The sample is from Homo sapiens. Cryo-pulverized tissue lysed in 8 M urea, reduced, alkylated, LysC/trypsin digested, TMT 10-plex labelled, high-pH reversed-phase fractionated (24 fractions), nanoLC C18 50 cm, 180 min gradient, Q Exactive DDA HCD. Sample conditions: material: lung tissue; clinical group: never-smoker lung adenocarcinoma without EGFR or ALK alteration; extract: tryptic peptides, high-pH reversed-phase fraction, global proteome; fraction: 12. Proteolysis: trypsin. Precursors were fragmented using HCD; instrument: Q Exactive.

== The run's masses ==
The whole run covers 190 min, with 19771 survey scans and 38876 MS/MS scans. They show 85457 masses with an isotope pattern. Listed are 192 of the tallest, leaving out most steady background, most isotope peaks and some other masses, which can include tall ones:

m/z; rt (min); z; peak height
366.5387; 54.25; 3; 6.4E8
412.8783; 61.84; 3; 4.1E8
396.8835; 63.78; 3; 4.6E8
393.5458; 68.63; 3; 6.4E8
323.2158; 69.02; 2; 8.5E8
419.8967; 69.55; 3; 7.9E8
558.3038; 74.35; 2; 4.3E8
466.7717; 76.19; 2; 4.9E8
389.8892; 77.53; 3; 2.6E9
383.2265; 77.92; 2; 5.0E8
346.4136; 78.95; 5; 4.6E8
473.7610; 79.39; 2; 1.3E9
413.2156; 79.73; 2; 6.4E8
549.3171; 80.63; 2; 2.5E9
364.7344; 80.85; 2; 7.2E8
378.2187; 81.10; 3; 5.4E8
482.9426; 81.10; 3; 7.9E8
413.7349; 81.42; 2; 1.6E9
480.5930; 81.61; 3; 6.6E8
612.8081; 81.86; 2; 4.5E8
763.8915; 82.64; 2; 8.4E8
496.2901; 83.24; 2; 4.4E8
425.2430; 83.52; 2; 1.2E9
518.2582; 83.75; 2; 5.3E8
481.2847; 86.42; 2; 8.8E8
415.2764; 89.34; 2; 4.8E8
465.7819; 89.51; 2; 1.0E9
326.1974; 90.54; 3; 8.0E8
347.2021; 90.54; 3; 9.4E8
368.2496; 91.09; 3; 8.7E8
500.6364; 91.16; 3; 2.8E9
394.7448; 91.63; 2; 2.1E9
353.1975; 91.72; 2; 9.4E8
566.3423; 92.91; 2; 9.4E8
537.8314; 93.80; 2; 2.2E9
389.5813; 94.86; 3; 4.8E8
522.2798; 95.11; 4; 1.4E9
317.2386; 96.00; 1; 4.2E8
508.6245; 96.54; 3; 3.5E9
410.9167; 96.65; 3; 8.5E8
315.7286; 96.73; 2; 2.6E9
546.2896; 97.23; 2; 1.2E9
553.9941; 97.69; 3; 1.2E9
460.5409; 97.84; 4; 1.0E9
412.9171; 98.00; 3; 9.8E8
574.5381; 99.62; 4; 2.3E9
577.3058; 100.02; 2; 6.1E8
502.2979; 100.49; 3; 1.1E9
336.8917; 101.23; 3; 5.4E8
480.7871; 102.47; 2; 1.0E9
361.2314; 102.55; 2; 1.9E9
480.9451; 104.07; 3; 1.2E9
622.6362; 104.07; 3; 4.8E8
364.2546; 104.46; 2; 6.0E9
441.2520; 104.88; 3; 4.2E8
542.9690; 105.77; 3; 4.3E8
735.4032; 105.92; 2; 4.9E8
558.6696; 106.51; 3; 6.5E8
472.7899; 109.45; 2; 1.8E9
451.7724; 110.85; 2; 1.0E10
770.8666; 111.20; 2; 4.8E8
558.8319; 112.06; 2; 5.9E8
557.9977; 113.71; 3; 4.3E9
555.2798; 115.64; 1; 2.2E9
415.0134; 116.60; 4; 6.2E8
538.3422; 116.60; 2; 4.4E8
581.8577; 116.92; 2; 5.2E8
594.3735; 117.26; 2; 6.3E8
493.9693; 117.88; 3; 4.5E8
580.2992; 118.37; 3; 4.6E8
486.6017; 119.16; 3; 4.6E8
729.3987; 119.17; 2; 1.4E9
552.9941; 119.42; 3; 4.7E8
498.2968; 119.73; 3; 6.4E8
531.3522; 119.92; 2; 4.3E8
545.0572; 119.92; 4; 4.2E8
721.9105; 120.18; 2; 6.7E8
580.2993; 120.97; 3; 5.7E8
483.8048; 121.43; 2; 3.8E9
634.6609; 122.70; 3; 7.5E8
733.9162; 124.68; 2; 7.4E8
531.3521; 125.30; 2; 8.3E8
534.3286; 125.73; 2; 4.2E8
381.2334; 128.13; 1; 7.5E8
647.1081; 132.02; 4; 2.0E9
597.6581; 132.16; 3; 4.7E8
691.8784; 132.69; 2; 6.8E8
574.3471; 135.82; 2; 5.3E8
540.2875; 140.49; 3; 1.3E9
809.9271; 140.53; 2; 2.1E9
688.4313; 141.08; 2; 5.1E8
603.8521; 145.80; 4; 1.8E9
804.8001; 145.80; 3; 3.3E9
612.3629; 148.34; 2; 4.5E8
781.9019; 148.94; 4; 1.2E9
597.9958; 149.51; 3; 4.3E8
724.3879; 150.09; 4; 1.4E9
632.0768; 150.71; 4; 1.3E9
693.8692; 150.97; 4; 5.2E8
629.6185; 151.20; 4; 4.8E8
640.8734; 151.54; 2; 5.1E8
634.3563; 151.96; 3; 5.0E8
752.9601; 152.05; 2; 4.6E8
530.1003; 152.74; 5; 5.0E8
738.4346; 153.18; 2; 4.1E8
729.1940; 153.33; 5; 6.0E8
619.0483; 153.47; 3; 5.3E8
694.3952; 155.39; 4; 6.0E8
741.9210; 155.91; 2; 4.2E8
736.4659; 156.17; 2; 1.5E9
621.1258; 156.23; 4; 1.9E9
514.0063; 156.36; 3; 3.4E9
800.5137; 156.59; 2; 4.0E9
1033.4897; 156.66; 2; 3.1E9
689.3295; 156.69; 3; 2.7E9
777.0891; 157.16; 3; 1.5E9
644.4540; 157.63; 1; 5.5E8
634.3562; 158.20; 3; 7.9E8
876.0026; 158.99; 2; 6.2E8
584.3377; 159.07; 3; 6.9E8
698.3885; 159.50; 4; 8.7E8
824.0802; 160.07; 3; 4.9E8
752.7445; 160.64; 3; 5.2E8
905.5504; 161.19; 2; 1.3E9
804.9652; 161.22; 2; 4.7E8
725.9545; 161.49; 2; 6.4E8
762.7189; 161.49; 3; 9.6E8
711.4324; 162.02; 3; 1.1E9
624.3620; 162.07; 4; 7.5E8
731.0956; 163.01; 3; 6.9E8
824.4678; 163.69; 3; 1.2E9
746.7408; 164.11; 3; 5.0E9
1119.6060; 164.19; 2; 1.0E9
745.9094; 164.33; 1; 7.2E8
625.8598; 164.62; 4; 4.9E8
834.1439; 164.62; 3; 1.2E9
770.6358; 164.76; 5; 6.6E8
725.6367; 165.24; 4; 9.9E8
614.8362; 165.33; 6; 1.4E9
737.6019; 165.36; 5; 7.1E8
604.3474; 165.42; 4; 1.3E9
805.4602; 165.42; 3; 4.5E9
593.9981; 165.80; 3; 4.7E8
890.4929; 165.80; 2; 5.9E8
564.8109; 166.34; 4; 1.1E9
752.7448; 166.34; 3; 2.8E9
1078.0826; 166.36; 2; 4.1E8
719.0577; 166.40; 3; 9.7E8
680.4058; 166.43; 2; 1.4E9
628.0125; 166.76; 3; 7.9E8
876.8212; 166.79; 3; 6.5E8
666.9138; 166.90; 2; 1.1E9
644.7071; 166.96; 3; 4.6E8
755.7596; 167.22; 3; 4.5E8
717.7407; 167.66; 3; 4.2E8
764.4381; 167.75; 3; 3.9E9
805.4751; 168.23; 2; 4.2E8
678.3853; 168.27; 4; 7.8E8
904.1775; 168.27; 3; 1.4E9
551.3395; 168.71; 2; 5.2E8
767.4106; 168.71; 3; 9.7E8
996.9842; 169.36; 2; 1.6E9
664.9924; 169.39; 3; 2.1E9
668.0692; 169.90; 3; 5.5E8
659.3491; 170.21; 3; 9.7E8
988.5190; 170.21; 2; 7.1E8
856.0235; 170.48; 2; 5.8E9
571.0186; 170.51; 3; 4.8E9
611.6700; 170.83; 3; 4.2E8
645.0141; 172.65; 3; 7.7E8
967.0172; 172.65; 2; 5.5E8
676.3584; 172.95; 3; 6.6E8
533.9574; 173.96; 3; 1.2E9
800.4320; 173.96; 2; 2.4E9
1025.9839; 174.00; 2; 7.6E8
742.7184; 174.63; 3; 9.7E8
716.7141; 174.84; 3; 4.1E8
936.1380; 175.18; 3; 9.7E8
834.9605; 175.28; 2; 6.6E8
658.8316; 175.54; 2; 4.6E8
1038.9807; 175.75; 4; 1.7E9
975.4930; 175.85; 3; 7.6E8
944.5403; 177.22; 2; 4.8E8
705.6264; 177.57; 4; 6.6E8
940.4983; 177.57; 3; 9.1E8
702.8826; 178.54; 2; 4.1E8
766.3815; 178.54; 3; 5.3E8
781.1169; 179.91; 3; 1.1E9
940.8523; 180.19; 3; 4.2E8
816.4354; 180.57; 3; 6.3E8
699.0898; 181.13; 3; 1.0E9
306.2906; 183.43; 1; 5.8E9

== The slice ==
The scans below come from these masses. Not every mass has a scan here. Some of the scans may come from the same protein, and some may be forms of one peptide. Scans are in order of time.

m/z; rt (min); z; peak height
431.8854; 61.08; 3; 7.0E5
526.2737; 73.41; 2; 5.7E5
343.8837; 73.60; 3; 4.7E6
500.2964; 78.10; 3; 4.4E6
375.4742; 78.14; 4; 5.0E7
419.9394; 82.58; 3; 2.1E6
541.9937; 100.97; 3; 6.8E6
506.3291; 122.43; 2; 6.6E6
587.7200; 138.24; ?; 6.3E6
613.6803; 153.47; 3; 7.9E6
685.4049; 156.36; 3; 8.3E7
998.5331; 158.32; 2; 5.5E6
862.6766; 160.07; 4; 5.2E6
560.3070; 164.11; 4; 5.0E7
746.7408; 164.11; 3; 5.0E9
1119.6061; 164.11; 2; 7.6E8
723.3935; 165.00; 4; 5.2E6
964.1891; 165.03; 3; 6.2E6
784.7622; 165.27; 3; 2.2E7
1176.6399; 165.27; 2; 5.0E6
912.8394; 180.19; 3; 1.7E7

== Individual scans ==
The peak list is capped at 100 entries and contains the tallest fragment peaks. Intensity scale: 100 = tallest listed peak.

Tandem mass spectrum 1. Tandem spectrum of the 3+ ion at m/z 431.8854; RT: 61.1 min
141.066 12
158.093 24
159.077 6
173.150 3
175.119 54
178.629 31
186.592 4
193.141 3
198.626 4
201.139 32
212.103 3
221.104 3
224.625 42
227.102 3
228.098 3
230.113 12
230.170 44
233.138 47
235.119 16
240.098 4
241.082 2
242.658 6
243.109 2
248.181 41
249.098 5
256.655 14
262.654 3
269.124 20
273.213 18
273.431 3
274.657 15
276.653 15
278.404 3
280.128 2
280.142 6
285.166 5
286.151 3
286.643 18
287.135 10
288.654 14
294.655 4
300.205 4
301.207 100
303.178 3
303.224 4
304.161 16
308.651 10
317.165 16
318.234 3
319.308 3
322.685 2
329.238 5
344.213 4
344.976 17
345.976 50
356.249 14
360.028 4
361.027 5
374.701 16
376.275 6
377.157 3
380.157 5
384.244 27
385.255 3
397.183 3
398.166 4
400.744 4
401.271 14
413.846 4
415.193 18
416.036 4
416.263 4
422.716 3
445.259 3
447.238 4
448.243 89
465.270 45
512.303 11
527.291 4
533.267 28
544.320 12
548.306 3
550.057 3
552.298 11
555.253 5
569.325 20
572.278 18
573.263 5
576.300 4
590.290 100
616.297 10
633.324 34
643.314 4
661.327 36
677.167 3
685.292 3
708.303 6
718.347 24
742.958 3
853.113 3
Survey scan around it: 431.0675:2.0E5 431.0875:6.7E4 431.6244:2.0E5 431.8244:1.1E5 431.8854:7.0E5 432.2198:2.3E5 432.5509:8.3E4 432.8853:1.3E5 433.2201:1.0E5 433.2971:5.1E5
Ions assigned: 175.119 = y1 +R, 304.161 = y2 +E, 533.267 = y4 +TQ, 590.290 = y5 +G, 661.327 = y6 +A, 718.347 = y7 +G, 301.207 = b1 +[+229.1629]-A, 448.243 = b2 +M[+15.9949], 576.300 = b3 +Q, 633.324 = b4 +G, 158.093 = y1-NH3, 286.151 = y2-H2O, 287.135 = y2-NH3, 415.193 = y3-NH3, 572.278 = y5-H2O, 573.263 = y5-NH3, 286.643 = y5-H2O^2, 643.314 = y6-H2O, 384.244 = b2-CH4SO, 512.303 = b3-CH4SO, 569.325 = b4-CH4SO, 616.297 = b4-NH3, 273.213 = a1, 548.306 = a3, 141.066 = int GT-H2O, 159.077 = int GT, 212.103 = int TQ-H2O, 230.113 = int TQ, 230.170 = intact tag
Leading candidate: [+229.1629]-AM[+15.9949]QGAGTQER
Assignment confidence: 0.99
Runners-up: n/a
Source protein: Annexin A7 (ANXA7, P20073)

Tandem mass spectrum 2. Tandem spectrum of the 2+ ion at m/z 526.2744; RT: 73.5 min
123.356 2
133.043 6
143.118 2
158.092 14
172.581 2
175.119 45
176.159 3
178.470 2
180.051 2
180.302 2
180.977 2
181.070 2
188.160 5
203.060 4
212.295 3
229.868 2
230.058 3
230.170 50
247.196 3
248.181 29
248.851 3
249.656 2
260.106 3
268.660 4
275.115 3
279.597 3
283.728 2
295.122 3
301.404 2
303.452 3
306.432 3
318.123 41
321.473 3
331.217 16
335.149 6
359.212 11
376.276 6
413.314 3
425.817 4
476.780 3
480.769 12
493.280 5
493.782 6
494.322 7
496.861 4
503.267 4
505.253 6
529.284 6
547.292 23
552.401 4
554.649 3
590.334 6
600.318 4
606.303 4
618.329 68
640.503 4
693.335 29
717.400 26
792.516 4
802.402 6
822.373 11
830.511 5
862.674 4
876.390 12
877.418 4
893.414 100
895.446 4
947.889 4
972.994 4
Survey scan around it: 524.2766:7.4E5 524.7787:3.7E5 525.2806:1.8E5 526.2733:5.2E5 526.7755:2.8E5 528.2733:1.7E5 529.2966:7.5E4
Ions assigned: 175.119 = y1 +R, 335.149 = y2 +C[+57.0215], 505.253 = y4 +AV, 606.303 = y5 +T, 693.335 = y6 +S, 359.212 = b1 +[+229.1629]-E, 547.292 = b3 +ST, 618.329 = b4 +A, 717.400 = b5 +V, 158.092 = y1-NH3, 318.123 = y2-NH3, 529.284 = b3-H2O, 600.318 = b4-H2O, 331.217 = a1, 590.334 = a4, 260.106 = int VC[+57.0215], 133.043 = immonium C(cam), 230.170 = intact tag
Leading candidate: [+229.1629]-ESTAVC[+57.0215]R
Assignment confidence: 0.99
Runners-up: n/a
Source protein: IgGFc-binding protein (FCGBP, Q9Y6R7)

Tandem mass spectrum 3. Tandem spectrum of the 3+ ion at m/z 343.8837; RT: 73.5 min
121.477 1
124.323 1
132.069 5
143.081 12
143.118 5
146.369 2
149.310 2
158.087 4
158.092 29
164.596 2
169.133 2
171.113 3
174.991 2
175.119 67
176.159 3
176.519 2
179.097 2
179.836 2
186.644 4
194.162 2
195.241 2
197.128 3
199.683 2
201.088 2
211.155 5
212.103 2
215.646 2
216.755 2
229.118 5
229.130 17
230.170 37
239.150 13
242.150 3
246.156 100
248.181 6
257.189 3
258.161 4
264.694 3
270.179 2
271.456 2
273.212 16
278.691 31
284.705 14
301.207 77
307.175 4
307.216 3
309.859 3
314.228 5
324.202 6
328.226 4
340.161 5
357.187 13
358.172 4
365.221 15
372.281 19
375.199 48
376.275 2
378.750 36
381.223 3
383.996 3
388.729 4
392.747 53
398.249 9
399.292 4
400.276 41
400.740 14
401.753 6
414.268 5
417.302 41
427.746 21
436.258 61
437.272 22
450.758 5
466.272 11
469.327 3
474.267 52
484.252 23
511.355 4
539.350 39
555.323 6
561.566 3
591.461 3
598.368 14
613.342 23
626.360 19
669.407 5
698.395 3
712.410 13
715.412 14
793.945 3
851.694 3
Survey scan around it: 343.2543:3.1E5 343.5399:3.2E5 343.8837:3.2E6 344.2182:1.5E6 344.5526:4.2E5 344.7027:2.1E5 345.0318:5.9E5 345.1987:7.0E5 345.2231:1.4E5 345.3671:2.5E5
Ions assigned: 175.119 = y1 +R, 246.156 = y2 +A, 375.199 = y3 +E, 474.267 = y4 +V, 365.221 = y6^2 +VR, 301.207 = b1 +[+229.1629]-A, 400.276 = b2 +V, 278.691 = b3^2 +R, 328.226 = b4^2 +V, 392.747 = b5^2 +E, 158.092 = y1-NH3, 229.130 = y2-NH3, 357.187 = y3-H2O, 358.172 = y3-NH3, 179.097 = y3-H2O^2, 613.342 = y5-NH3, 307.175 = y5-NH3^2, 712.410 = y6-NH3, 539.350 = b3-NH3, 270.179 = b3-NH3^2, 273.212 = a1, 372.281 = a2, 201.088 = int EA, 229.118 = int VE, 230.170 = intact tag
Leading candidate: [+229.1629]-AVRVEAR
Assignment confidence: 0.99
Runners-up: n/a
Source protein: IgGFc-binding protein (FCGBP, Q9Y6R7)

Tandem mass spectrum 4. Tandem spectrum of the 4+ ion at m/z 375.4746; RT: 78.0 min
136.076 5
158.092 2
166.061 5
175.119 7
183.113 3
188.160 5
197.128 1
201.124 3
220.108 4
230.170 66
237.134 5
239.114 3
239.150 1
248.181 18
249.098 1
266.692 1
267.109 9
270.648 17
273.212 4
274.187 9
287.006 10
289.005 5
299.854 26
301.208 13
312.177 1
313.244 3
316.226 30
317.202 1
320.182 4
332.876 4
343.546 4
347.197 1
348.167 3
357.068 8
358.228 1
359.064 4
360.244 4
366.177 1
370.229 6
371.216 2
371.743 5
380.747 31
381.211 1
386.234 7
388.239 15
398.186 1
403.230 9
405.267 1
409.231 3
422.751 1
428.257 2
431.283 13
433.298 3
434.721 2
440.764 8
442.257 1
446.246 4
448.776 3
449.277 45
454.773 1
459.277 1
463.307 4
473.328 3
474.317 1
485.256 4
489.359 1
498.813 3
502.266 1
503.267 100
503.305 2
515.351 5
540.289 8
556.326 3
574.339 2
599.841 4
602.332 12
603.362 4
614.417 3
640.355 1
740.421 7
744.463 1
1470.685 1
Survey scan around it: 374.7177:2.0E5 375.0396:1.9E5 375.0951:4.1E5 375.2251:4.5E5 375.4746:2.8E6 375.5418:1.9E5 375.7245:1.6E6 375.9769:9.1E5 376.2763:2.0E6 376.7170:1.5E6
Ions assigned: 266.692 = y2^2 +RK[+229.1629], 316.226 = y3^2 +V, 380.747 = y4^2 +E, 449.277 = y5^2 +H, 299.854 = y5^3, 498.813 = y6^2 +V, 332.876 = y6^3, 556.326 = y7^2 +D, 371.216 = y7^3, 599.841 = y8^2 +S, 301.208 = b1 +[+229.1629]-A, 388.239 = b2 +S, 503.267 = b3 +D, 602.332 = b4 +V, 434.721 = b6^2 +HE, 515.351 = y2-NH3, 614.417 = y3-NH3, 371.743 = y4-H2O^2, 440.764 = y5-NH3^2, 370.229 = b2-H2O, 485.256 = b3-H2O, 273.212 = a1, 360.244 = a2, 574.339 = a4, 237.134 = int VH, 239.114 = int HE-CO, 249.098 = int HE-H2O, 267.109 = int HE, 348.167 = int VHE-H2O, 366.177 = int VHE, 230.170 = intact tag
Leading candidate: [+229.1629]-ASDVHEVRK[+229.1629]
Assignment confidence: 0.99
Runners-up: n/a
Source protein: Pyruvate kinase PKM (PKM, P14618)

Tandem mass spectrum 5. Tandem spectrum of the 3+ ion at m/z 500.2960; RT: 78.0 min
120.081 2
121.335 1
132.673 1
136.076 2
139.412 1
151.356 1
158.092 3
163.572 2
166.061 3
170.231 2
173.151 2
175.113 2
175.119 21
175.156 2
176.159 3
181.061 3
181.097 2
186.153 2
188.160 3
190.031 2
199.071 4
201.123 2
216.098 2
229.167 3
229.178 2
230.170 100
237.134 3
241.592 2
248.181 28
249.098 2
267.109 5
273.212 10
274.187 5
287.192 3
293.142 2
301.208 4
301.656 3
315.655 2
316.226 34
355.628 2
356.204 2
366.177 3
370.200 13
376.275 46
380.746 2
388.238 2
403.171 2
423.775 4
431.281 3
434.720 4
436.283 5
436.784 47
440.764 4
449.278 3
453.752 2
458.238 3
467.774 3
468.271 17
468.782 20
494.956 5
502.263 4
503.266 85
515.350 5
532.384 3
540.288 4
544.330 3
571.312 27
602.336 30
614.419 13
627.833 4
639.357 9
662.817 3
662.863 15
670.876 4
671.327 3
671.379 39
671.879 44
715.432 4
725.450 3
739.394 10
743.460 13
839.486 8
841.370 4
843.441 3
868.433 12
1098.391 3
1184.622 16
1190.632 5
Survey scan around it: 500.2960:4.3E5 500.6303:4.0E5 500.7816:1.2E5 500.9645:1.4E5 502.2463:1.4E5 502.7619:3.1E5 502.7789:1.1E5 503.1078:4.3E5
The same neutral mass as scan 4, in a different charge state and at about the same time. Shared peaks include that scan's b1, b2, b3, b4, b6^2, y3^2, y4^2 and y5^2.
Ions assigned: 376.275 = y1 +K[+229.1629], 532.384 = y2 +R, 316.226 = y3^2 +V, 380.746 = y4^2 +E, 449.278 = y5^2 +H, 301.208 = b1 +[+229.1629]-A, 388.238 = b2 +S, 503.266 = b3 +D, 602.336 = b4 +V, 739.394 = b5 +H, 370.200 = b5^2, 868.433 = b6 +E, 434.720 = b6^2, 515.350 = y2-NH3, 614.419 = y3-NH3, 743.460 = y4-NH3, 440.764 = y5-NH3^2, 273.212 = a1, 366.177 = int VHE, 230.170 = intact tag
Leading candidate: [+229.1629]-ASDVHEVRK[+229.1629]
Assignment confidence: 0.99
Runners-up: n/a
Source protein: Pyruvate kinase PKM (PKM, P14618)

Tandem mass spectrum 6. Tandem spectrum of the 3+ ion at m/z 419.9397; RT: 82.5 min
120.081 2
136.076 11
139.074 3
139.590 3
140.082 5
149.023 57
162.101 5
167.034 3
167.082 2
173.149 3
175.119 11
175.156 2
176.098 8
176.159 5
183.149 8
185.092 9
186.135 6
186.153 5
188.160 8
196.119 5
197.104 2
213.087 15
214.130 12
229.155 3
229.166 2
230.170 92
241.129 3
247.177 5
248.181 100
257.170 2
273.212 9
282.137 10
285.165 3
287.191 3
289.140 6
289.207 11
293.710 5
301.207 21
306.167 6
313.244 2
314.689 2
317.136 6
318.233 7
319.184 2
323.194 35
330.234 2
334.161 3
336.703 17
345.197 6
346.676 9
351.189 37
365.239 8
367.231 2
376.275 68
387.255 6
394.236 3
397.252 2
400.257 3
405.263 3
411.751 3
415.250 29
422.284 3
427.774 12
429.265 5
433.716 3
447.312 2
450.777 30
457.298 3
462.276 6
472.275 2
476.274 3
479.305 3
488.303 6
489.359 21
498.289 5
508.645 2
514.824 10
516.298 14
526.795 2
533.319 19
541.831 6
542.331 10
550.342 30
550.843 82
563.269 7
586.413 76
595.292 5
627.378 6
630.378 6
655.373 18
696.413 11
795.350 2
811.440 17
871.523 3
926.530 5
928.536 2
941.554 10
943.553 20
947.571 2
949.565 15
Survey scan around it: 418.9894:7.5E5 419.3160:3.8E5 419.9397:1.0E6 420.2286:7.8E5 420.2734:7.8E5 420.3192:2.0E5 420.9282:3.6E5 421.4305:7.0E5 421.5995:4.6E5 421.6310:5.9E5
Ions assigned: 376.275 = y1 +K[+229.1629], 489.359 = y2 +L, 586.413 = y3 +P, 293.710 = y3^2, 422.284 = y5^2 +TR, 479.305 = y6^2 +N, 301.207 = b1 +[+229.1629]-A, 415.250 = b2 +N, 516.298 = b3 +T, 336.703 = b4^2 +R, 498.289 = b3-H2O, 655.373 = b4-NH3, 273.212 = a1, 387.255 = a2, 488.303 = a3, 230.170 = intact tag
Leading candidate: [+229.1629]-ANTRPLK[+229.1629]
Assignment confidence: 0.99
Runners-up: n/a
Source protein: Nuclear autoantigen Sp-100 (SP100, P23497)

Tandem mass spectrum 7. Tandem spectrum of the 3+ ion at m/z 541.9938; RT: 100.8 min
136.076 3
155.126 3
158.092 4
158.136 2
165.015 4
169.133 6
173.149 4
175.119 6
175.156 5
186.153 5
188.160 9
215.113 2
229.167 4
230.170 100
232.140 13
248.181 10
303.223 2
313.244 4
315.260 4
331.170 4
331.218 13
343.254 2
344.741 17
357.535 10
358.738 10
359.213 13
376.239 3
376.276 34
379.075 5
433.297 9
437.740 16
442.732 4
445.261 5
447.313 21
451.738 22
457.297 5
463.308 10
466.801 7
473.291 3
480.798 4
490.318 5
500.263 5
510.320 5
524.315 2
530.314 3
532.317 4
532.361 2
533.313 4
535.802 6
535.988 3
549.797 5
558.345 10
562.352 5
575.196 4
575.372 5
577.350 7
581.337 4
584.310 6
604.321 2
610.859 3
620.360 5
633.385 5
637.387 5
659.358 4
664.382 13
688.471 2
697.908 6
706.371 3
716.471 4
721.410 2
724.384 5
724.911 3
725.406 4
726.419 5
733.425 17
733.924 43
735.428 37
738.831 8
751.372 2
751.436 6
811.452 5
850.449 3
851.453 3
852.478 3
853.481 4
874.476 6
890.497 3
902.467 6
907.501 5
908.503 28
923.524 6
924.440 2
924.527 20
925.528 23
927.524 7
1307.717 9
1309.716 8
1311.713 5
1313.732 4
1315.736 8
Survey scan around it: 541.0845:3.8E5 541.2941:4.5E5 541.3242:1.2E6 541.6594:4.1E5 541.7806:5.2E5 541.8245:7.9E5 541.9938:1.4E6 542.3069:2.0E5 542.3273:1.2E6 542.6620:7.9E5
Ions assigned: 376.276 = y1 +K[+229.1629], 463.308 = y2 +S, 577.350 = y3 +N, 664.382 = y4 +S, 811.452 = y5 +F, 908.503 = y6 +P, 633.385 = y7^2 +K[+229.1629], 359.213 = b1 +[+229.1629]-E, 716.471 = b2 +K[+229.1629], 358.738 = b2^2, 480.798 = b4^2 +PF, 524.315 = b5^2 +S, 581.337 = b6^2 +N, 890.497 = y6-H2O, 331.218 = a1, 688.471 = a2, 535.988 = prec-H2O^3, 230.170 = intact tag
Leading candidate: [+229.1629]-EK[+229.1629]PFSNSK[+229.1629]
Assignment confidence: 0.99
Runners-up: n/a
Source protein: Nuclear autoantigen Sp-100 (SP100, P23497)

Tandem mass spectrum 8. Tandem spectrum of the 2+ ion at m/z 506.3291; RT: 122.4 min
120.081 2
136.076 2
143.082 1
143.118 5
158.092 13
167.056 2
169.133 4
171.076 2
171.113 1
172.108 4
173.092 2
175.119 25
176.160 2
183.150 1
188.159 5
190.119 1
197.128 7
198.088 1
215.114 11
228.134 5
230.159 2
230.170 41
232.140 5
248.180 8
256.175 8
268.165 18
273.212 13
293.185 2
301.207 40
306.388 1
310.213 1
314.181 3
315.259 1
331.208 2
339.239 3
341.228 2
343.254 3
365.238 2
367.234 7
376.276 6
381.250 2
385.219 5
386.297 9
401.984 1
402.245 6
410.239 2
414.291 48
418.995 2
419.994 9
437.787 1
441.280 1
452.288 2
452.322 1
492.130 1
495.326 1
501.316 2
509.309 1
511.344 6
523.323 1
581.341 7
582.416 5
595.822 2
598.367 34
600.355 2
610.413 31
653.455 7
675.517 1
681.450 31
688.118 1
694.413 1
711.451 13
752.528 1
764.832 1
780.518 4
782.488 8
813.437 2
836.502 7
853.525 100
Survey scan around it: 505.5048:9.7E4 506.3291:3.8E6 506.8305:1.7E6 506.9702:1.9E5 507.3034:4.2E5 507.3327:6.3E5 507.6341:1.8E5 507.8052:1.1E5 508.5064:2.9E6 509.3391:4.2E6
Ions assigned: 175.119 = y1 +R, 232.140 = y2 +G, 331.208 = y3 +V, 402.245 = y4 +A, 501.316 = y5 +V, 598.367 = y6 +P, 711.451 = y7 +L, 301.207 = b1 +[+229.1629]-A, 414.291 = b2 +L, 511.344 = b3 +P, 610.413 = b4 +V, 681.450 = b5 +A, 780.518 = b6 +V, 158.092 = y1-NH3, 215.114 = y2-NH3, 314.181 = y3-NH3, 385.219 = y4-NH3, 581.341 = y6-NH3, 273.212 = a1, 386.297 = a2, 582.416 = a4, 653.455 = a5, 752.528 = a6, 143.118 = int VA-CO, 169.133 = int PV-CO, 171.113 = int VA, 197.128 = int PV, 228.134 = int AVG, 268.165 = int PVA, 310.213 = int LPV, 367.234 = int PVAV, 381.250 = int LPVA, 230.170 = intact tag
Leading candidate: [+229.1629]-ALPVAVGR
Assignment confidence: 0.99
Runners-up: n/a
Source protein: IgGFc-binding protein (FCGBP, Q9Y6R7)

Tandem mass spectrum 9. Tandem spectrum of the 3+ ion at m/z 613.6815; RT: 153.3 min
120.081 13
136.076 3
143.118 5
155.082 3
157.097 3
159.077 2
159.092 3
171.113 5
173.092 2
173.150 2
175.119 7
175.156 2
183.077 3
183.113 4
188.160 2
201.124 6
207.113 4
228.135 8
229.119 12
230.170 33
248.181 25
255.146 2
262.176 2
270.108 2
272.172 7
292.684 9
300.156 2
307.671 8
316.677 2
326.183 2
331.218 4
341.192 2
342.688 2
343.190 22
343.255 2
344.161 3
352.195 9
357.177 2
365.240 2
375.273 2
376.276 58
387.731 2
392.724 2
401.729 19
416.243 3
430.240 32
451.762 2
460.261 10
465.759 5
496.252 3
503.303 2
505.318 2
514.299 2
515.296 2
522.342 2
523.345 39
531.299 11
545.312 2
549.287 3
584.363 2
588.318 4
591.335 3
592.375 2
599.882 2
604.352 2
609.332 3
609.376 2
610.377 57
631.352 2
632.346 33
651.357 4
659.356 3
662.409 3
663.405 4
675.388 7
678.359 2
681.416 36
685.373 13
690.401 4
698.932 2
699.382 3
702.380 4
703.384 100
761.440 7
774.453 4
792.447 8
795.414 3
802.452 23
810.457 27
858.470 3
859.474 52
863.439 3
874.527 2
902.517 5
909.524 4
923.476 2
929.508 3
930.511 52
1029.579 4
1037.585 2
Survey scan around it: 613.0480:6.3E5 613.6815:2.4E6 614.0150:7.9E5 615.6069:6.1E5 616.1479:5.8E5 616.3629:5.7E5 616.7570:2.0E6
Ions assigned: 376.276 = y1 +K[+229.1629], 523.345 = y2 +F, 262.176 = y2^2, 610.377 = y3 +S, 681.416 = y4 +A, 810.457 = y5 +E, 909.524 = y6 +V, 1037.585 = y8 +GA, 604.352 = y10^2 +AV, 331.218 = b1 +[+229.1629]-T, 460.261 = b2 +E, 531.299 = b3 +A, 632.346 = b4 +T, 703.384 = b5 +A, 802.452 = b6 +V, 859.474 = b7 +G, 930.511 = b8 +A, 1029.579 = b9 +V, 663.405 = y4-H2O, 792.447 = y5-H2O, 685.373 = b5-H2O, 503.303 = a3, 675.388 = a5, 774.453 = a6, 902.517 = a8, 143.118 = int AV-CO, 155.082 = int AT-H2O, 157.097 = int VG, 159.077 = int AS, 171.113 = int AV, 173.092 = int AT, 201.124 = int VE-CO, 228.135 = int AVG, 229.119 = int VE, 300.156 = int AVE, 357.177 = int GAVE, 120.081 = immonium F, 230.170 = intact tag
Leading candidate: [+229.1629]-TEATAVGAVEASFK[+229.1629]
Assignment confidence: 0.99
Runners-up: n/a
Source protein: Pyruvate kinase PKM (PKM, P14618)

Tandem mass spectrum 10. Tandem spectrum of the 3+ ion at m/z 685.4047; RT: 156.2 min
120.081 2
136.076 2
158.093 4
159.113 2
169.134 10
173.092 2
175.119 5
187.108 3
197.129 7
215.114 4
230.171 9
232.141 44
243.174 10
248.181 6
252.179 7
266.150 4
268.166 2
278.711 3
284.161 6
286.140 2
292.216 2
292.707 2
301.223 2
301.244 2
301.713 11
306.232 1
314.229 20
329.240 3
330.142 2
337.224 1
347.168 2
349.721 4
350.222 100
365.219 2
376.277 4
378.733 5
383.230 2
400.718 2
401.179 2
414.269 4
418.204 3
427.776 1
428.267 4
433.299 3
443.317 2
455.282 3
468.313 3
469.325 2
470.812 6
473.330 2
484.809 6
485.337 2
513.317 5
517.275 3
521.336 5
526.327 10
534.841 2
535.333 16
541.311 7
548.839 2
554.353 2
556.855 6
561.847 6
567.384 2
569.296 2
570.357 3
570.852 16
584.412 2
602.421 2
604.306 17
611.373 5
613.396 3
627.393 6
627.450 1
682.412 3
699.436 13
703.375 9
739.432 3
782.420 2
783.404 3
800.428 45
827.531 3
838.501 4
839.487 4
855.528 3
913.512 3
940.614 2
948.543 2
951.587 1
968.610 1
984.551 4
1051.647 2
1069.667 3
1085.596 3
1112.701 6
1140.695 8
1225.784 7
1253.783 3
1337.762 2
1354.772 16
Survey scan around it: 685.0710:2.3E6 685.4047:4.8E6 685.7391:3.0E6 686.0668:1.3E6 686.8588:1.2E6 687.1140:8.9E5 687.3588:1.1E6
Ions assigned: 175.119 = y1 +R, 232.141 = y2 +G, 347.168 = y3 +D, 418.204 = y4 +A, 517.275 = y5 +V, 604.306 = y6 +S, 703.375 = y7 +V, 800.428 = y8 +P, 400.718 = y8^2, 913.512 = y9 +L, 984.551 = y10 +A, 1085.596 = y11 +T, 1354.772 = y14 +GVL, 329.240 = b1 +[+229.1629]-V, 485.337 = b2 +R, 243.174 = b2^2, 584.412 = b3 +V, 292.707 = b3^2, 699.436 = b4 +N[+0.9840], 350.222 = b4^2, 378.733 = b5^2 +G, 855.528 = b6 +V, 428.267 = b6^2, 968.610 = b7 +L, 484.809 = b7^2, 1069.667 = b8 +T, 535.333 = b8^2, 1140.695 = b9 +A, 570.852 = b9^2, 1253.783 = b10 +L, 627.393 = b10^2, 158.093 = y1-NH3, 215.114 = y2-NH3, 330.142 = y3-NH3, 401.179 = y4-NH3, 782.420 = y8-H2O, 783.404 = y8-NH3, 468.313 = b2-NH3, 567.384 = b3-NH3, 682.412 = b4-NH3, 739.432 = b5-NH3, 838.501 = b6-NH3, 951.587 = b7-NH3, 1051.647 = b8-H2O, 526.327 = b8-H2O^2, 561.847 = b9-H2O^2, 301.244 = a1, 827.531 = a6, 940.614 = a7, 1112.701 = a9, 1225.784 = a10, 159.113 = int VS-CO, 169.134 = int PV-CO, 173.092 = int TA, 187.108 = int VS, 197.129 = int PV, 266.150 = int PVS-H2O, 284.161 = int PVS, 286.140 = int VAD, 383.230 = int TALP, 569.296 = int PVSVAD, 230.171 = intact tag
Leading candidate: [+229.1629]-VRVN[+0.9840]GVLTALPVSVADGR as its M+1 isotope
Assignment confidence: 0.90
Runners-up: n/a
Source protein: IgGFc-binding protein (FCGBP, Q9Y6R7)

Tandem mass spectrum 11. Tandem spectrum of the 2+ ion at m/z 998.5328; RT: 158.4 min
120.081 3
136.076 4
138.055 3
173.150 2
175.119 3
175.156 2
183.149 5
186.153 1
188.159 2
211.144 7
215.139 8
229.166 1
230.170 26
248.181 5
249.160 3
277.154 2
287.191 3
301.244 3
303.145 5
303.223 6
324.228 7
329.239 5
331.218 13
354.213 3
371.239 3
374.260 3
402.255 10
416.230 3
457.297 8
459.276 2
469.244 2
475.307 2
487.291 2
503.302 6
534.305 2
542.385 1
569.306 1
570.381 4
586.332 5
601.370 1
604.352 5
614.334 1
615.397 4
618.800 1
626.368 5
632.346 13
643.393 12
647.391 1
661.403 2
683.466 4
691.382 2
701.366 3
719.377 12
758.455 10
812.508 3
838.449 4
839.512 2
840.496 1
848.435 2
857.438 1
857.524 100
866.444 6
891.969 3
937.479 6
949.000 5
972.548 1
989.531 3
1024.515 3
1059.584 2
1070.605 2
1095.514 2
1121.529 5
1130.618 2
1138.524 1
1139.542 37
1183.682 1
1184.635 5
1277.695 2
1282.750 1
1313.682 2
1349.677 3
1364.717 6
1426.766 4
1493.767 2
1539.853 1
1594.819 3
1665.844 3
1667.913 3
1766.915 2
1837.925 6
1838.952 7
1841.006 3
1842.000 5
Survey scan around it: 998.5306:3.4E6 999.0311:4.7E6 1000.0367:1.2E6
Ions assigned: 215.139 = y2 +PV, 371.239 = y3 +R, 534.305 = y4 +Y, 647.391 = y5 +L, 857.524 = y7 +PI, 972.548 = y8 +D, 1059.584 = y9 +S, 1130.618 = y10 +A, 1277.695 = y11 +F, 1364.717 = y12 +S, 1493.767 = y13 +E, 1594.819 = y14 +T, 1665.844 = y15 +A, 331.218 = b1 +[+229.1629]-T, 402.255 = b2 +A, 503.302 = b3 +T, 632.346 = b4 +E, 719.377 = b5 +S, 866.444 = b6 +F, 937.479 = b7 +A, 1024.515 = b8 +S, 1139.542 = b9 +D, 1349.677 = b11 +PI, 354.213 = y3-NH3, 840.496 = y7-NH3, 614.334 = b4-H2O, 701.366 = b5-H2O, 848.435 = b6-H2O, 1121.529 = b9-H2O, 303.223 = a1, 374.260 = a2, 475.307 = a3, 604.352 = a4, 691.382 = a5, 838.449 = a6, 989.531 = prec-H2O^2, 183.149 = int PI-CO, 211.144 = int PI, 249.160 = int LY-CO, 277.154 = int LY, 324.228 = int PIL, 487.291 = int PILY, 643.393 = int PILYR, 120.081 = immonium F, 136.076 = immonium Y, 230.170 = intact tag
Leading candidate: [+229.1629]-TATESFASDPILYRPV
Assignment confidence: 0.99
Runners-up: n/a
Source protein: Pyruvate kinase PKM (PKM, P14618)

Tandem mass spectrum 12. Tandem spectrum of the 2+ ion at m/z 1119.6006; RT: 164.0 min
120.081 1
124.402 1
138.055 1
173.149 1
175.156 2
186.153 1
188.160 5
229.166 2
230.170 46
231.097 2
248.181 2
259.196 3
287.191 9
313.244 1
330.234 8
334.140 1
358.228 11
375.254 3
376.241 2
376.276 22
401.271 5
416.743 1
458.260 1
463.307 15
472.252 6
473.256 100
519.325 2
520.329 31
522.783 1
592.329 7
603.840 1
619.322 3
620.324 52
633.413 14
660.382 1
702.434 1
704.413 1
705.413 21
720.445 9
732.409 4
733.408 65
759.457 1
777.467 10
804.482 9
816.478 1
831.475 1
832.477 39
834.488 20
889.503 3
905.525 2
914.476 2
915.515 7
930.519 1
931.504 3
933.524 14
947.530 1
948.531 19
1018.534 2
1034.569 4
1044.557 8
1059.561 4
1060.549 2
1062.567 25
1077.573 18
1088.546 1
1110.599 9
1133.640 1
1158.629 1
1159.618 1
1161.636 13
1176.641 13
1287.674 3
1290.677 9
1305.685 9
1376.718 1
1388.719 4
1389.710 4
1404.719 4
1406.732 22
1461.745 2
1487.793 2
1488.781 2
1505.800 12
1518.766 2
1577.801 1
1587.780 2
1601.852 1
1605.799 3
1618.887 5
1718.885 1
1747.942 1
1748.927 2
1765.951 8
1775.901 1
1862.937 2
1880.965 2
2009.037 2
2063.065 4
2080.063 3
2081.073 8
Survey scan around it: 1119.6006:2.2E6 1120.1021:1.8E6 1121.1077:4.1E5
Ions assigned: 376.276 = y1 +K[+229.1629], 463.307 = y2 +S, 520.329 = y3 +G, 633.413 = y4 +L, 720.445 = y5 +S, 777.467 = y6 +G, 834.488 = y7 +G, 948.531 = y8 +N, 1077.573 = y9 +E, 1176.641 = y10 +V, 1305.685 = y11 +E, 1406.732 = y12 +T, 1505.800 = y13 +V, 1618.887 = y14 +L, 1765.951 = y15 +F, 1880.965 = y16 +D, 287.191 = b1 +[+229.1629]-G, 358.228 = b2 +A, 473.256 = b3 +D, 620.324 = b4 +F, 733.408 = b5 +L, 832.477 = b6 +V, 933.524 = b7 +T, 1062.567 = b8 +E, 1161.636 = b9 +V, 1290.677 = b10 +E, 1404.719 = b11 +N, 1461.745 = b12 +G, 1518.766 = b13 +G, 1605.799 = b14 +S, 1718.885 = b15 +L, 1775.901 = b16 +G, 1862.937 = b17 +S, 702.434 = y5-H2O, 759.457 = y6-H2O, 816.478 = y7-H2O, 930.519 = y8-H2O, 931.504 = y8-NH3, 1059.561 = y9-H2O, 1060.549 = y9-NH3, 1158.629 = y10-H2O, 1159.618 = y10-NH3, 1287.674 = y11-H2O, 1388.719 = y12-H2O, 1389.710 = y12-NH3, 1487.793 = y13-H2O, 1488.781 = y13-NH3, 1601.852 = y14-NH3, 1747.942 = y15-H2O, 1748.927 = y15-NH3, 915.515 = b7-H2O, 1044.557 = b8-H2O, 1587.780 = b14-H2O, 259.196 = a1, 330.234 = a2, 592.329 = a4, 705.413 = a5, 804.482 = a6, 905.525 = a7, 1034.569 = a8, 1133.640 = a9, 1376.718 = a11, 1577.801 = a14, 1110.599 = prec-H2O^2, 231.097 = int TE, 334.140 = int ADF, 120.081 = immonium F, 230.170 = intact tag
Leading candidate: [+229.1629]-GADFLVTEVENGGSLGSK[+229.1629]
Assignment confidence: 0.99
Runners-up: n/a
Source protein: Pyruvate kinase PKM (PKM, P14618)

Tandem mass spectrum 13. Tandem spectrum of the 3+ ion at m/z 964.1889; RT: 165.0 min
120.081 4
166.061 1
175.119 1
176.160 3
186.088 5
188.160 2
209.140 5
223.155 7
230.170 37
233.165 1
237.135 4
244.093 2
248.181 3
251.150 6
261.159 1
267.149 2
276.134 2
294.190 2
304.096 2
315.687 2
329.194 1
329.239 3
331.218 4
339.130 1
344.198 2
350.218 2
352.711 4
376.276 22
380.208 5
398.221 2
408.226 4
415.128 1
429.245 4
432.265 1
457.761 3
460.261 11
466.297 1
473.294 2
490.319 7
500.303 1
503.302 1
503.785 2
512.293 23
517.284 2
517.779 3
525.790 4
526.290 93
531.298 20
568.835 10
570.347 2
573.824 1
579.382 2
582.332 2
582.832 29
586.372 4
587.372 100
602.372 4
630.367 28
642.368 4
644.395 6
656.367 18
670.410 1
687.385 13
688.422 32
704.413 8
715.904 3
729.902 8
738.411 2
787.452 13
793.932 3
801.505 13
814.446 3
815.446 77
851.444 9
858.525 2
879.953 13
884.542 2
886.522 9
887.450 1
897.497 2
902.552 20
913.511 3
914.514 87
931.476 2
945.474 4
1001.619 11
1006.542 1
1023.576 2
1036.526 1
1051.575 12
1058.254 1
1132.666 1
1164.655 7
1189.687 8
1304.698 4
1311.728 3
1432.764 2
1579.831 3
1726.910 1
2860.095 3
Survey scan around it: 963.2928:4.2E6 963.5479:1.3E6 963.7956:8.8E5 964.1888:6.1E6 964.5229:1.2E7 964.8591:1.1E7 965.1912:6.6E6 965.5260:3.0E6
Ions assigned: 376.276 = y1 +K[+229.1629], 490.319 = y2 +N, 587.372 = y3 +P, 294.190 = y3^2, 688.422 = y4 +T, 801.505 = y5 +L, 902.552 = y6 +T, 1001.619 = y7 +V, 1132.666 = y8 +M, 1189.687 = y9 +G, 1304.698 = y10 +D, 1432.764 = y11 +Q, 1579.831 = y12 +F, 1726.910 = y13 +F, 331.218 = b1 +[+229.1629]-T, 460.261 = b2 +E, 531.298 = b3 +A, 630.367 = b4 +V, 687.385 = b5 +G, 815.446 = b6 +Q, 914.514 = b7 +V, 1051.575 = b8 +H, 526.290 = b8^2, 1164.655 = b9 +I, 582.832 = b9^2, 1311.728 = b10 +F, 656.367 = b10^2, 729.902 = b11^2 +F, 793.932 = b12^2 +Q, 851.444 = b13^2 +D, 879.953 = b14^2 +G, 945.474 = b15^2 +M, 473.294 = y2-NH3, 570.347 = y3-NH3, 670.410 = y4-H2O, 884.542 = y6-H2O, 517.284 = b8-H2O^2, 517.779 = b8-NH3^2, 573.824 = b9-H2O^2, 1036.526 = b17-H2O^2, 432.265 = a2, 503.302 = a3, 602.372 = a4, 787.452 = a6, 886.522 = a7, 1023.576 = a8, 186.088 = int GQ, 209.140 = int VH-CO, 223.155 = int HI-CO, 233.165 = int IF-CO, 237.135 = int VH, 244.093 = int QD, 251.150 = int HI, 261.159 = int IF, 276.134 = int FQ, 304.096 = int DGM, 350.218 = int VHI, 398.221 = int HIF, 408.226 = int IFF, 120.081 = immonium F, 230.170 = intact tag
Leading candidate: [+229.1629]-TEAVGQVHIFFQDGMVTLTPNK[+229.1629]
Assignment confidence: 0.99
Runners-up: n/a
Source protein: IgGFc-binding protein (FCGBP, Q9Y6R7)

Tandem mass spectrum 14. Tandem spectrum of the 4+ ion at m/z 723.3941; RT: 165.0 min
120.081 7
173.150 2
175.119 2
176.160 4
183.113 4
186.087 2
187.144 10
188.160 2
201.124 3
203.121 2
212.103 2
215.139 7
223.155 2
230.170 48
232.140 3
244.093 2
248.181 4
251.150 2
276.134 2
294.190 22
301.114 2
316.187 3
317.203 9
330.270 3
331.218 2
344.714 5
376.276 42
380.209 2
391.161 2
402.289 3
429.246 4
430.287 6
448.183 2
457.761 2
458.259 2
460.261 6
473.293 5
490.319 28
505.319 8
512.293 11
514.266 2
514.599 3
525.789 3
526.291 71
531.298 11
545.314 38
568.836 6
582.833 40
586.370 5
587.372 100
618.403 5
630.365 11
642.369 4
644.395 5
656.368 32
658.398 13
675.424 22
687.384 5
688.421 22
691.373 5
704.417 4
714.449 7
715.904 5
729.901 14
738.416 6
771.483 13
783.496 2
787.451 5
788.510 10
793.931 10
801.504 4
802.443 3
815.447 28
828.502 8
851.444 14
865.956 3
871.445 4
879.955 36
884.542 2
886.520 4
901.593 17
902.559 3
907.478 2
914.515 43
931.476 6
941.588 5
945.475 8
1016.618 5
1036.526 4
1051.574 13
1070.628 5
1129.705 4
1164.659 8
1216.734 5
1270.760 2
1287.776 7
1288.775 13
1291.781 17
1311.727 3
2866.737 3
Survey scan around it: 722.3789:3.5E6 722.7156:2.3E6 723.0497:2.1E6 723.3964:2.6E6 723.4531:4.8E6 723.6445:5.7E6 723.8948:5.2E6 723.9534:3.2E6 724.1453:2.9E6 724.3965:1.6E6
Same neutral mass as scan 13, in a different charge state and at about the same time. Recurring here: scan 13's b15^2, y1, y2, y3, y3^2, y4, y5 and y6.
Ions assigned: 376.276 = y1 +K[+229.1629], 490.319 = y2 +N, 587.372 = y3 +P, 294.190 = y3^2, 688.421 = y4 +T, 344.714 = y4^2, 801.504 = y5 +L, 902.559 = y6 +T, 331.218 = b1 +[+229.1629]-T, 460.261 = b2 +E, 531.298 = b3 +A, 630.365 = b4 +V, 687.384 = b5 +G, 815.447 = b6 +Q, 914.515 = b7 +V, 1051.574 = b8 +H, 526.291 = b8^2, 1164.659 = b9 +I, 582.833 = b9^2, 1311.727 = b10 +F, 656.368 = b10^2, 729.901 = b11^2 +F, 793.931 = b12^2 +Q, 851.444 = b13^2 +D, 879.955 = b14^2 +G, 945.475 = b15^2 +M, 473.293 = y2-NH3, 783.496 = y5-H2O, 884.542 = y6-H2O, 871.445 = b14-NH3^2, 1036.526 = b17-H2O^2, 787.451 = a6, 886.520 = a7, 183.113 = int VT-H2O, 186.087 = int GQ, 187.144 = int TL-CO, 201.124 = int VT, 212.103 = int PN, 215.139 = int TL, 223.155 = int HI-CO, 244.093 = int QD, 251.150 = int HI, 276.134 = int FQ, 301.114 = int QDG, 316.187 = int TLT, 391.161 = int FQD, 448.183 = int FQDG, 120.081 = immonium F, 230.170 = intact tag
Leading candidate: [+229.1629]-TEAVGQVHIFFQDGMVTLTPNK[+229.1629]
Assignment confidence: 0.99
Runners-up: n/a
Source protein: IgGFc-binding protein (FCGBP, Q9Y6R7)

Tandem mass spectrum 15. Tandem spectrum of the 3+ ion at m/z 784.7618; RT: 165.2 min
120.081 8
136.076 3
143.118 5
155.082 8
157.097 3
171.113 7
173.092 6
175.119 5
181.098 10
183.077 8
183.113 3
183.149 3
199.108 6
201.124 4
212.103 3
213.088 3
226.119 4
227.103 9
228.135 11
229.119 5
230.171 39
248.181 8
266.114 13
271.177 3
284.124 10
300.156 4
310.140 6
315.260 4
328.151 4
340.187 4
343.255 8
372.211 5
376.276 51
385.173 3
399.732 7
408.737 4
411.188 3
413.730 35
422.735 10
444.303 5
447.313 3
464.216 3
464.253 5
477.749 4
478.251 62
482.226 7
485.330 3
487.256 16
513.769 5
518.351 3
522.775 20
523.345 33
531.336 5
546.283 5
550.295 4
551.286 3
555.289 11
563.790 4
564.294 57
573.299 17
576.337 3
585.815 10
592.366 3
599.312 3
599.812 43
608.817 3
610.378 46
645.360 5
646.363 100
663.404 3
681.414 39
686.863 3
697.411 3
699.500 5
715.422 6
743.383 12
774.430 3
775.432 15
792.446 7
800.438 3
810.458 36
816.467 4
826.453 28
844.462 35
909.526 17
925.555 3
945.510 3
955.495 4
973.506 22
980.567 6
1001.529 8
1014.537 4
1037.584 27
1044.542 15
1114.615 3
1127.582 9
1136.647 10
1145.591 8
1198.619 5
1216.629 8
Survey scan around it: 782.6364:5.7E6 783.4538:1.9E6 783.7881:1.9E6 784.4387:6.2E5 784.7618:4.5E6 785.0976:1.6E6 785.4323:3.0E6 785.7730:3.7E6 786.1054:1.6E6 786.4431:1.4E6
Compared with scan 9, the neutral mass is about 513.24 Da heavier. The peaks in common include that scan's y1, y2, y3, y4, y5, y6 and y8. Shifted by that mass: that scan's b1 to 844.462 (b6 here), b2 to 973.506 (b7 here), b3 to 1044.542 (b8 here), b4 to 1145.591 (b9 here), b5 to 1216.629 (b10 here).
Ions assigned: 376.276 = y1 +K[+229.1629], 523.345 = y2 +F, 610.378 = y3 +S, 681.414 = y4 +A, 810.458 = y5 +E, 909.526 = y6 +V, 980.567 = y7 +A, 1037.584 = y8 +G, 1136.647 = y9 +V, 343.255 = b1 +[+229.1629]-I, 444.303 = b2 +T, 531.336 = b3 +S, 646.363 = b4 +D, 844.462 = b6 +PT, 973.506 = b7 +E, 1044.542 = b8 +A, 1145.591 = b9 +T, 1216.629 = b10 +A, 592.366 = y3-H2O, 663.404 = y4-H2O, 792.446 = y5-H2O, 826.453 = b6-H2O, 955.495 = b7-H2O, 1127.582 = b9-H2O, 1198.619 = b10-H2O, 315.260 = a1, 816.467 = a6, 945.510 = a7, 143.118 = int AV-CO, 155.082 = int AT-H2O, 157.097 = int VG, 171.113 = int AV, 173.092 = int AT, 181.098 = int PT-H2O, 199.108 = int PT, 201.124 = int VE-CO, 213.088 = int DP, 228.135 = int AVG, 229.119 = int VE, 300.156 = int AVE, 310.140 = int PTE-H2O, 328.151 = int PTE, 120.081 = immonium F, 230.171 = intact tag
Leading candidate: [+229.1629]-ITSDPTEATAVGAVEASFK[+229.1629]
Assignment confidence: 0.99
Runners-up: n/a
Source protein: Pyruvate kinase PKM (PKM, P14618)

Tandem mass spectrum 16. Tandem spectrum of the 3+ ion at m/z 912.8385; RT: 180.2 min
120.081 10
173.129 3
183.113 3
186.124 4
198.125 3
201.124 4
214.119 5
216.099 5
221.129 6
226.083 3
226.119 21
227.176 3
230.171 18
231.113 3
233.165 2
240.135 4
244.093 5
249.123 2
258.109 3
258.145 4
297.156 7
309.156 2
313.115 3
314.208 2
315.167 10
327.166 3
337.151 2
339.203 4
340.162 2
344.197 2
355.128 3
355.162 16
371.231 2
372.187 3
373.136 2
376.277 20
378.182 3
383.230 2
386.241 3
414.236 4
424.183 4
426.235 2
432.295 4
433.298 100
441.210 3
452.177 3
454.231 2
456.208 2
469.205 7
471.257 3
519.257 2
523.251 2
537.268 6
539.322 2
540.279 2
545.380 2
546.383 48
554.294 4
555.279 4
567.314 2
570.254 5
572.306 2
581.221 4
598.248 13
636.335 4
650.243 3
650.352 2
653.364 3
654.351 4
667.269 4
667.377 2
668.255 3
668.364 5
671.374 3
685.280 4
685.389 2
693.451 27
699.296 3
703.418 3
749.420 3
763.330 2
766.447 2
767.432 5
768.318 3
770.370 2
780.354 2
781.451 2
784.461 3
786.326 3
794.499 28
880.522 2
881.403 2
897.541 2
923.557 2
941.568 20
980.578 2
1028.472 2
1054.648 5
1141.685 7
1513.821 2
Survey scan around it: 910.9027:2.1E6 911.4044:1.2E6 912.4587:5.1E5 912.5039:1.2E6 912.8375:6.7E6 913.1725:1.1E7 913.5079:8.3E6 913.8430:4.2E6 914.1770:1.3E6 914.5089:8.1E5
Ions assigned: 376.277 = y1 +K[+229.1629], 433.298 = y2 +G, 546.383 = y3 +L, 693.451 = y4 +F, 794.499 = y5 +T, 941.568 = y6 +F, 1054.648 = y7 +L, 1141.685 = y8 +S, 1513.821 = y11 +ENE, 201.124 = b2 +VT, 315.167 = b3 +N, 414.236 = b4 +V, 471.257 = b5 +G, 671.374 = b7 +SL, 784.461 = b8 +L, 897.541 = b9 +L, 923.557 = y6-H2O, 183.113 = b2-H2O, 297.156 = b3-H2O, 454.231 = b5-NH3, 540.279 = b6-H2O, 653.364 = b7-H2O, 654.351 = b7-NH3, 766.447 = b8-H2O, 767.432 = b8-NH3, 880.522 = b9-NH3, 980.578 = b10-H2O, 173.129 = a2, 386.241 = a4, 186.124 = int NV-CO, 198.125 = int PQ-CO, 214.119 = int NV, 216.099 = int TN, 221.129 = int FT-CO, 226.083 = int EN-H2O, 226.119 = int PQ, 227.176 = int LL, 231.113 = int FT-H2O, 240.135 = int GSL-H2O, 244.093 = int EN, 249.123 = int FT, 258.109 = int QE, 258.145 = int GSL, 309.156 = int TPQ-H2O, 314.208 = int SLL, 327.166 = int TPQ, 337.151 = int PQE-H2O, 355.128 = int ENE-H2O, 355.162 = int PQE, 371.231 = int GSLL, 372.187 = int TNVG, 373.136 = int ENE, 456.208 = int TPQE, 469.205 = int PQEN, 598.248 = int PQENE, 685.280 = int PQENES, 120.081 = immonium F, 230.171 = intact tag
Leading candidate: VTNVGSLLLTPQENESLFTFLGK[+229.1629]
Assignment confidence: 0.99
Runners-up: n/a
Source protein: Actin nucleation-promoting factor WASL (WASL, O00401)

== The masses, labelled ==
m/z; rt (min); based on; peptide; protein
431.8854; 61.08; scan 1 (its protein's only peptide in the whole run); [+229.1629]-AM[+15.9949]QGAGTQER; ANXA7 (rests on one peptide)
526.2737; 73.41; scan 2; [+229.1629]-ESTAVC[+57.0215]R; FCGBP
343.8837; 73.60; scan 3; [+229.1629]-AVRVEAR; FCGBP
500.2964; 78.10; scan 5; [+229.1629]-ASDVHEVRK[+229.1629]; PKM
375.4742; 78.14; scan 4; [+229.1629]-ASDVHEVRK[+229.1629]; PKM
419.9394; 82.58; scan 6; [+229.1629]-ANTRPLK[+229.1629]; SP100
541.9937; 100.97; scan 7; [+229.1629]-EK[+229.1629]PFSNSK[+229.1629]; SP100
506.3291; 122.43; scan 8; [+229.1629]-ALPVAVGR; FCGBP
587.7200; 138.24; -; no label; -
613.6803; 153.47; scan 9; [+229.1629]-TEATAVGAVEASFK[+229.1629]; PKM
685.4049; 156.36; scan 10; [+229.1629]-VRVN[+0.9840]GVLTALPVSVADGR as its M+1 isotope; FCGBP
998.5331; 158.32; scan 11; [+229.1629]-TATESFASDPILYRPV; PKM
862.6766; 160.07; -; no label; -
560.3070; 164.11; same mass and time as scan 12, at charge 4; [+229.1629]-GADFLVTEVENGGSLGSK[+229.1629]; PKM
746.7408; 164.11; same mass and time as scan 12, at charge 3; [+229.1629]-GADFLVTEVENGGSLGSK[+229.1629]; PKM
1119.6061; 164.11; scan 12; [+229.1629]-GADFLVTEVENGGSLGSK[+229.1629]; PKM
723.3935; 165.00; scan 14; [+229.1629]-TEAVGQVHIFFQDGMVTLTPNK[+229.1629]; FCGBP
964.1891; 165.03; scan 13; [+229.1629]-TEAVGQVHIFFQDGMVTLTPNK[+229.1629]; FCGBP
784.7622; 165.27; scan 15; [+229.1629]-ITSDPTEATAVGAVEASFK[+229.1629]; PKM
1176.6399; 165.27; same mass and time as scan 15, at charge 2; [+229.1629]-ITSDPTEATAVGAVEASFK[+229.1629]; PKM
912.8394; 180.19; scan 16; VTNVGSLLLTPQENESLFTFLGK[+229.1629]; WASL

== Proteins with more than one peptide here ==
- Scans 2, 3, 8, 10, 13 and 14: 5 peptides of IgGFc-binding protein (FCGBP, Q9Y6R7). These scans cover residues 467-473, 922-928, 1754-1771, 4935-4942 and 5288-5309 of its 5405 residues.
- Scans 4, 5, 9, 11, 12 and 15: 5 peptides of Pyruvate kinase PKM (PKM, P14618). These scans cover residues 93-108, 189-206, 248-256 and 404-422 of its 531 residues.
- Scans 6 and 7: 2 peptides of Nuclear autoantigen Sp-100 (SP100, P23497). These scans cover residues 299-306 and 577-583 of its 879 residues.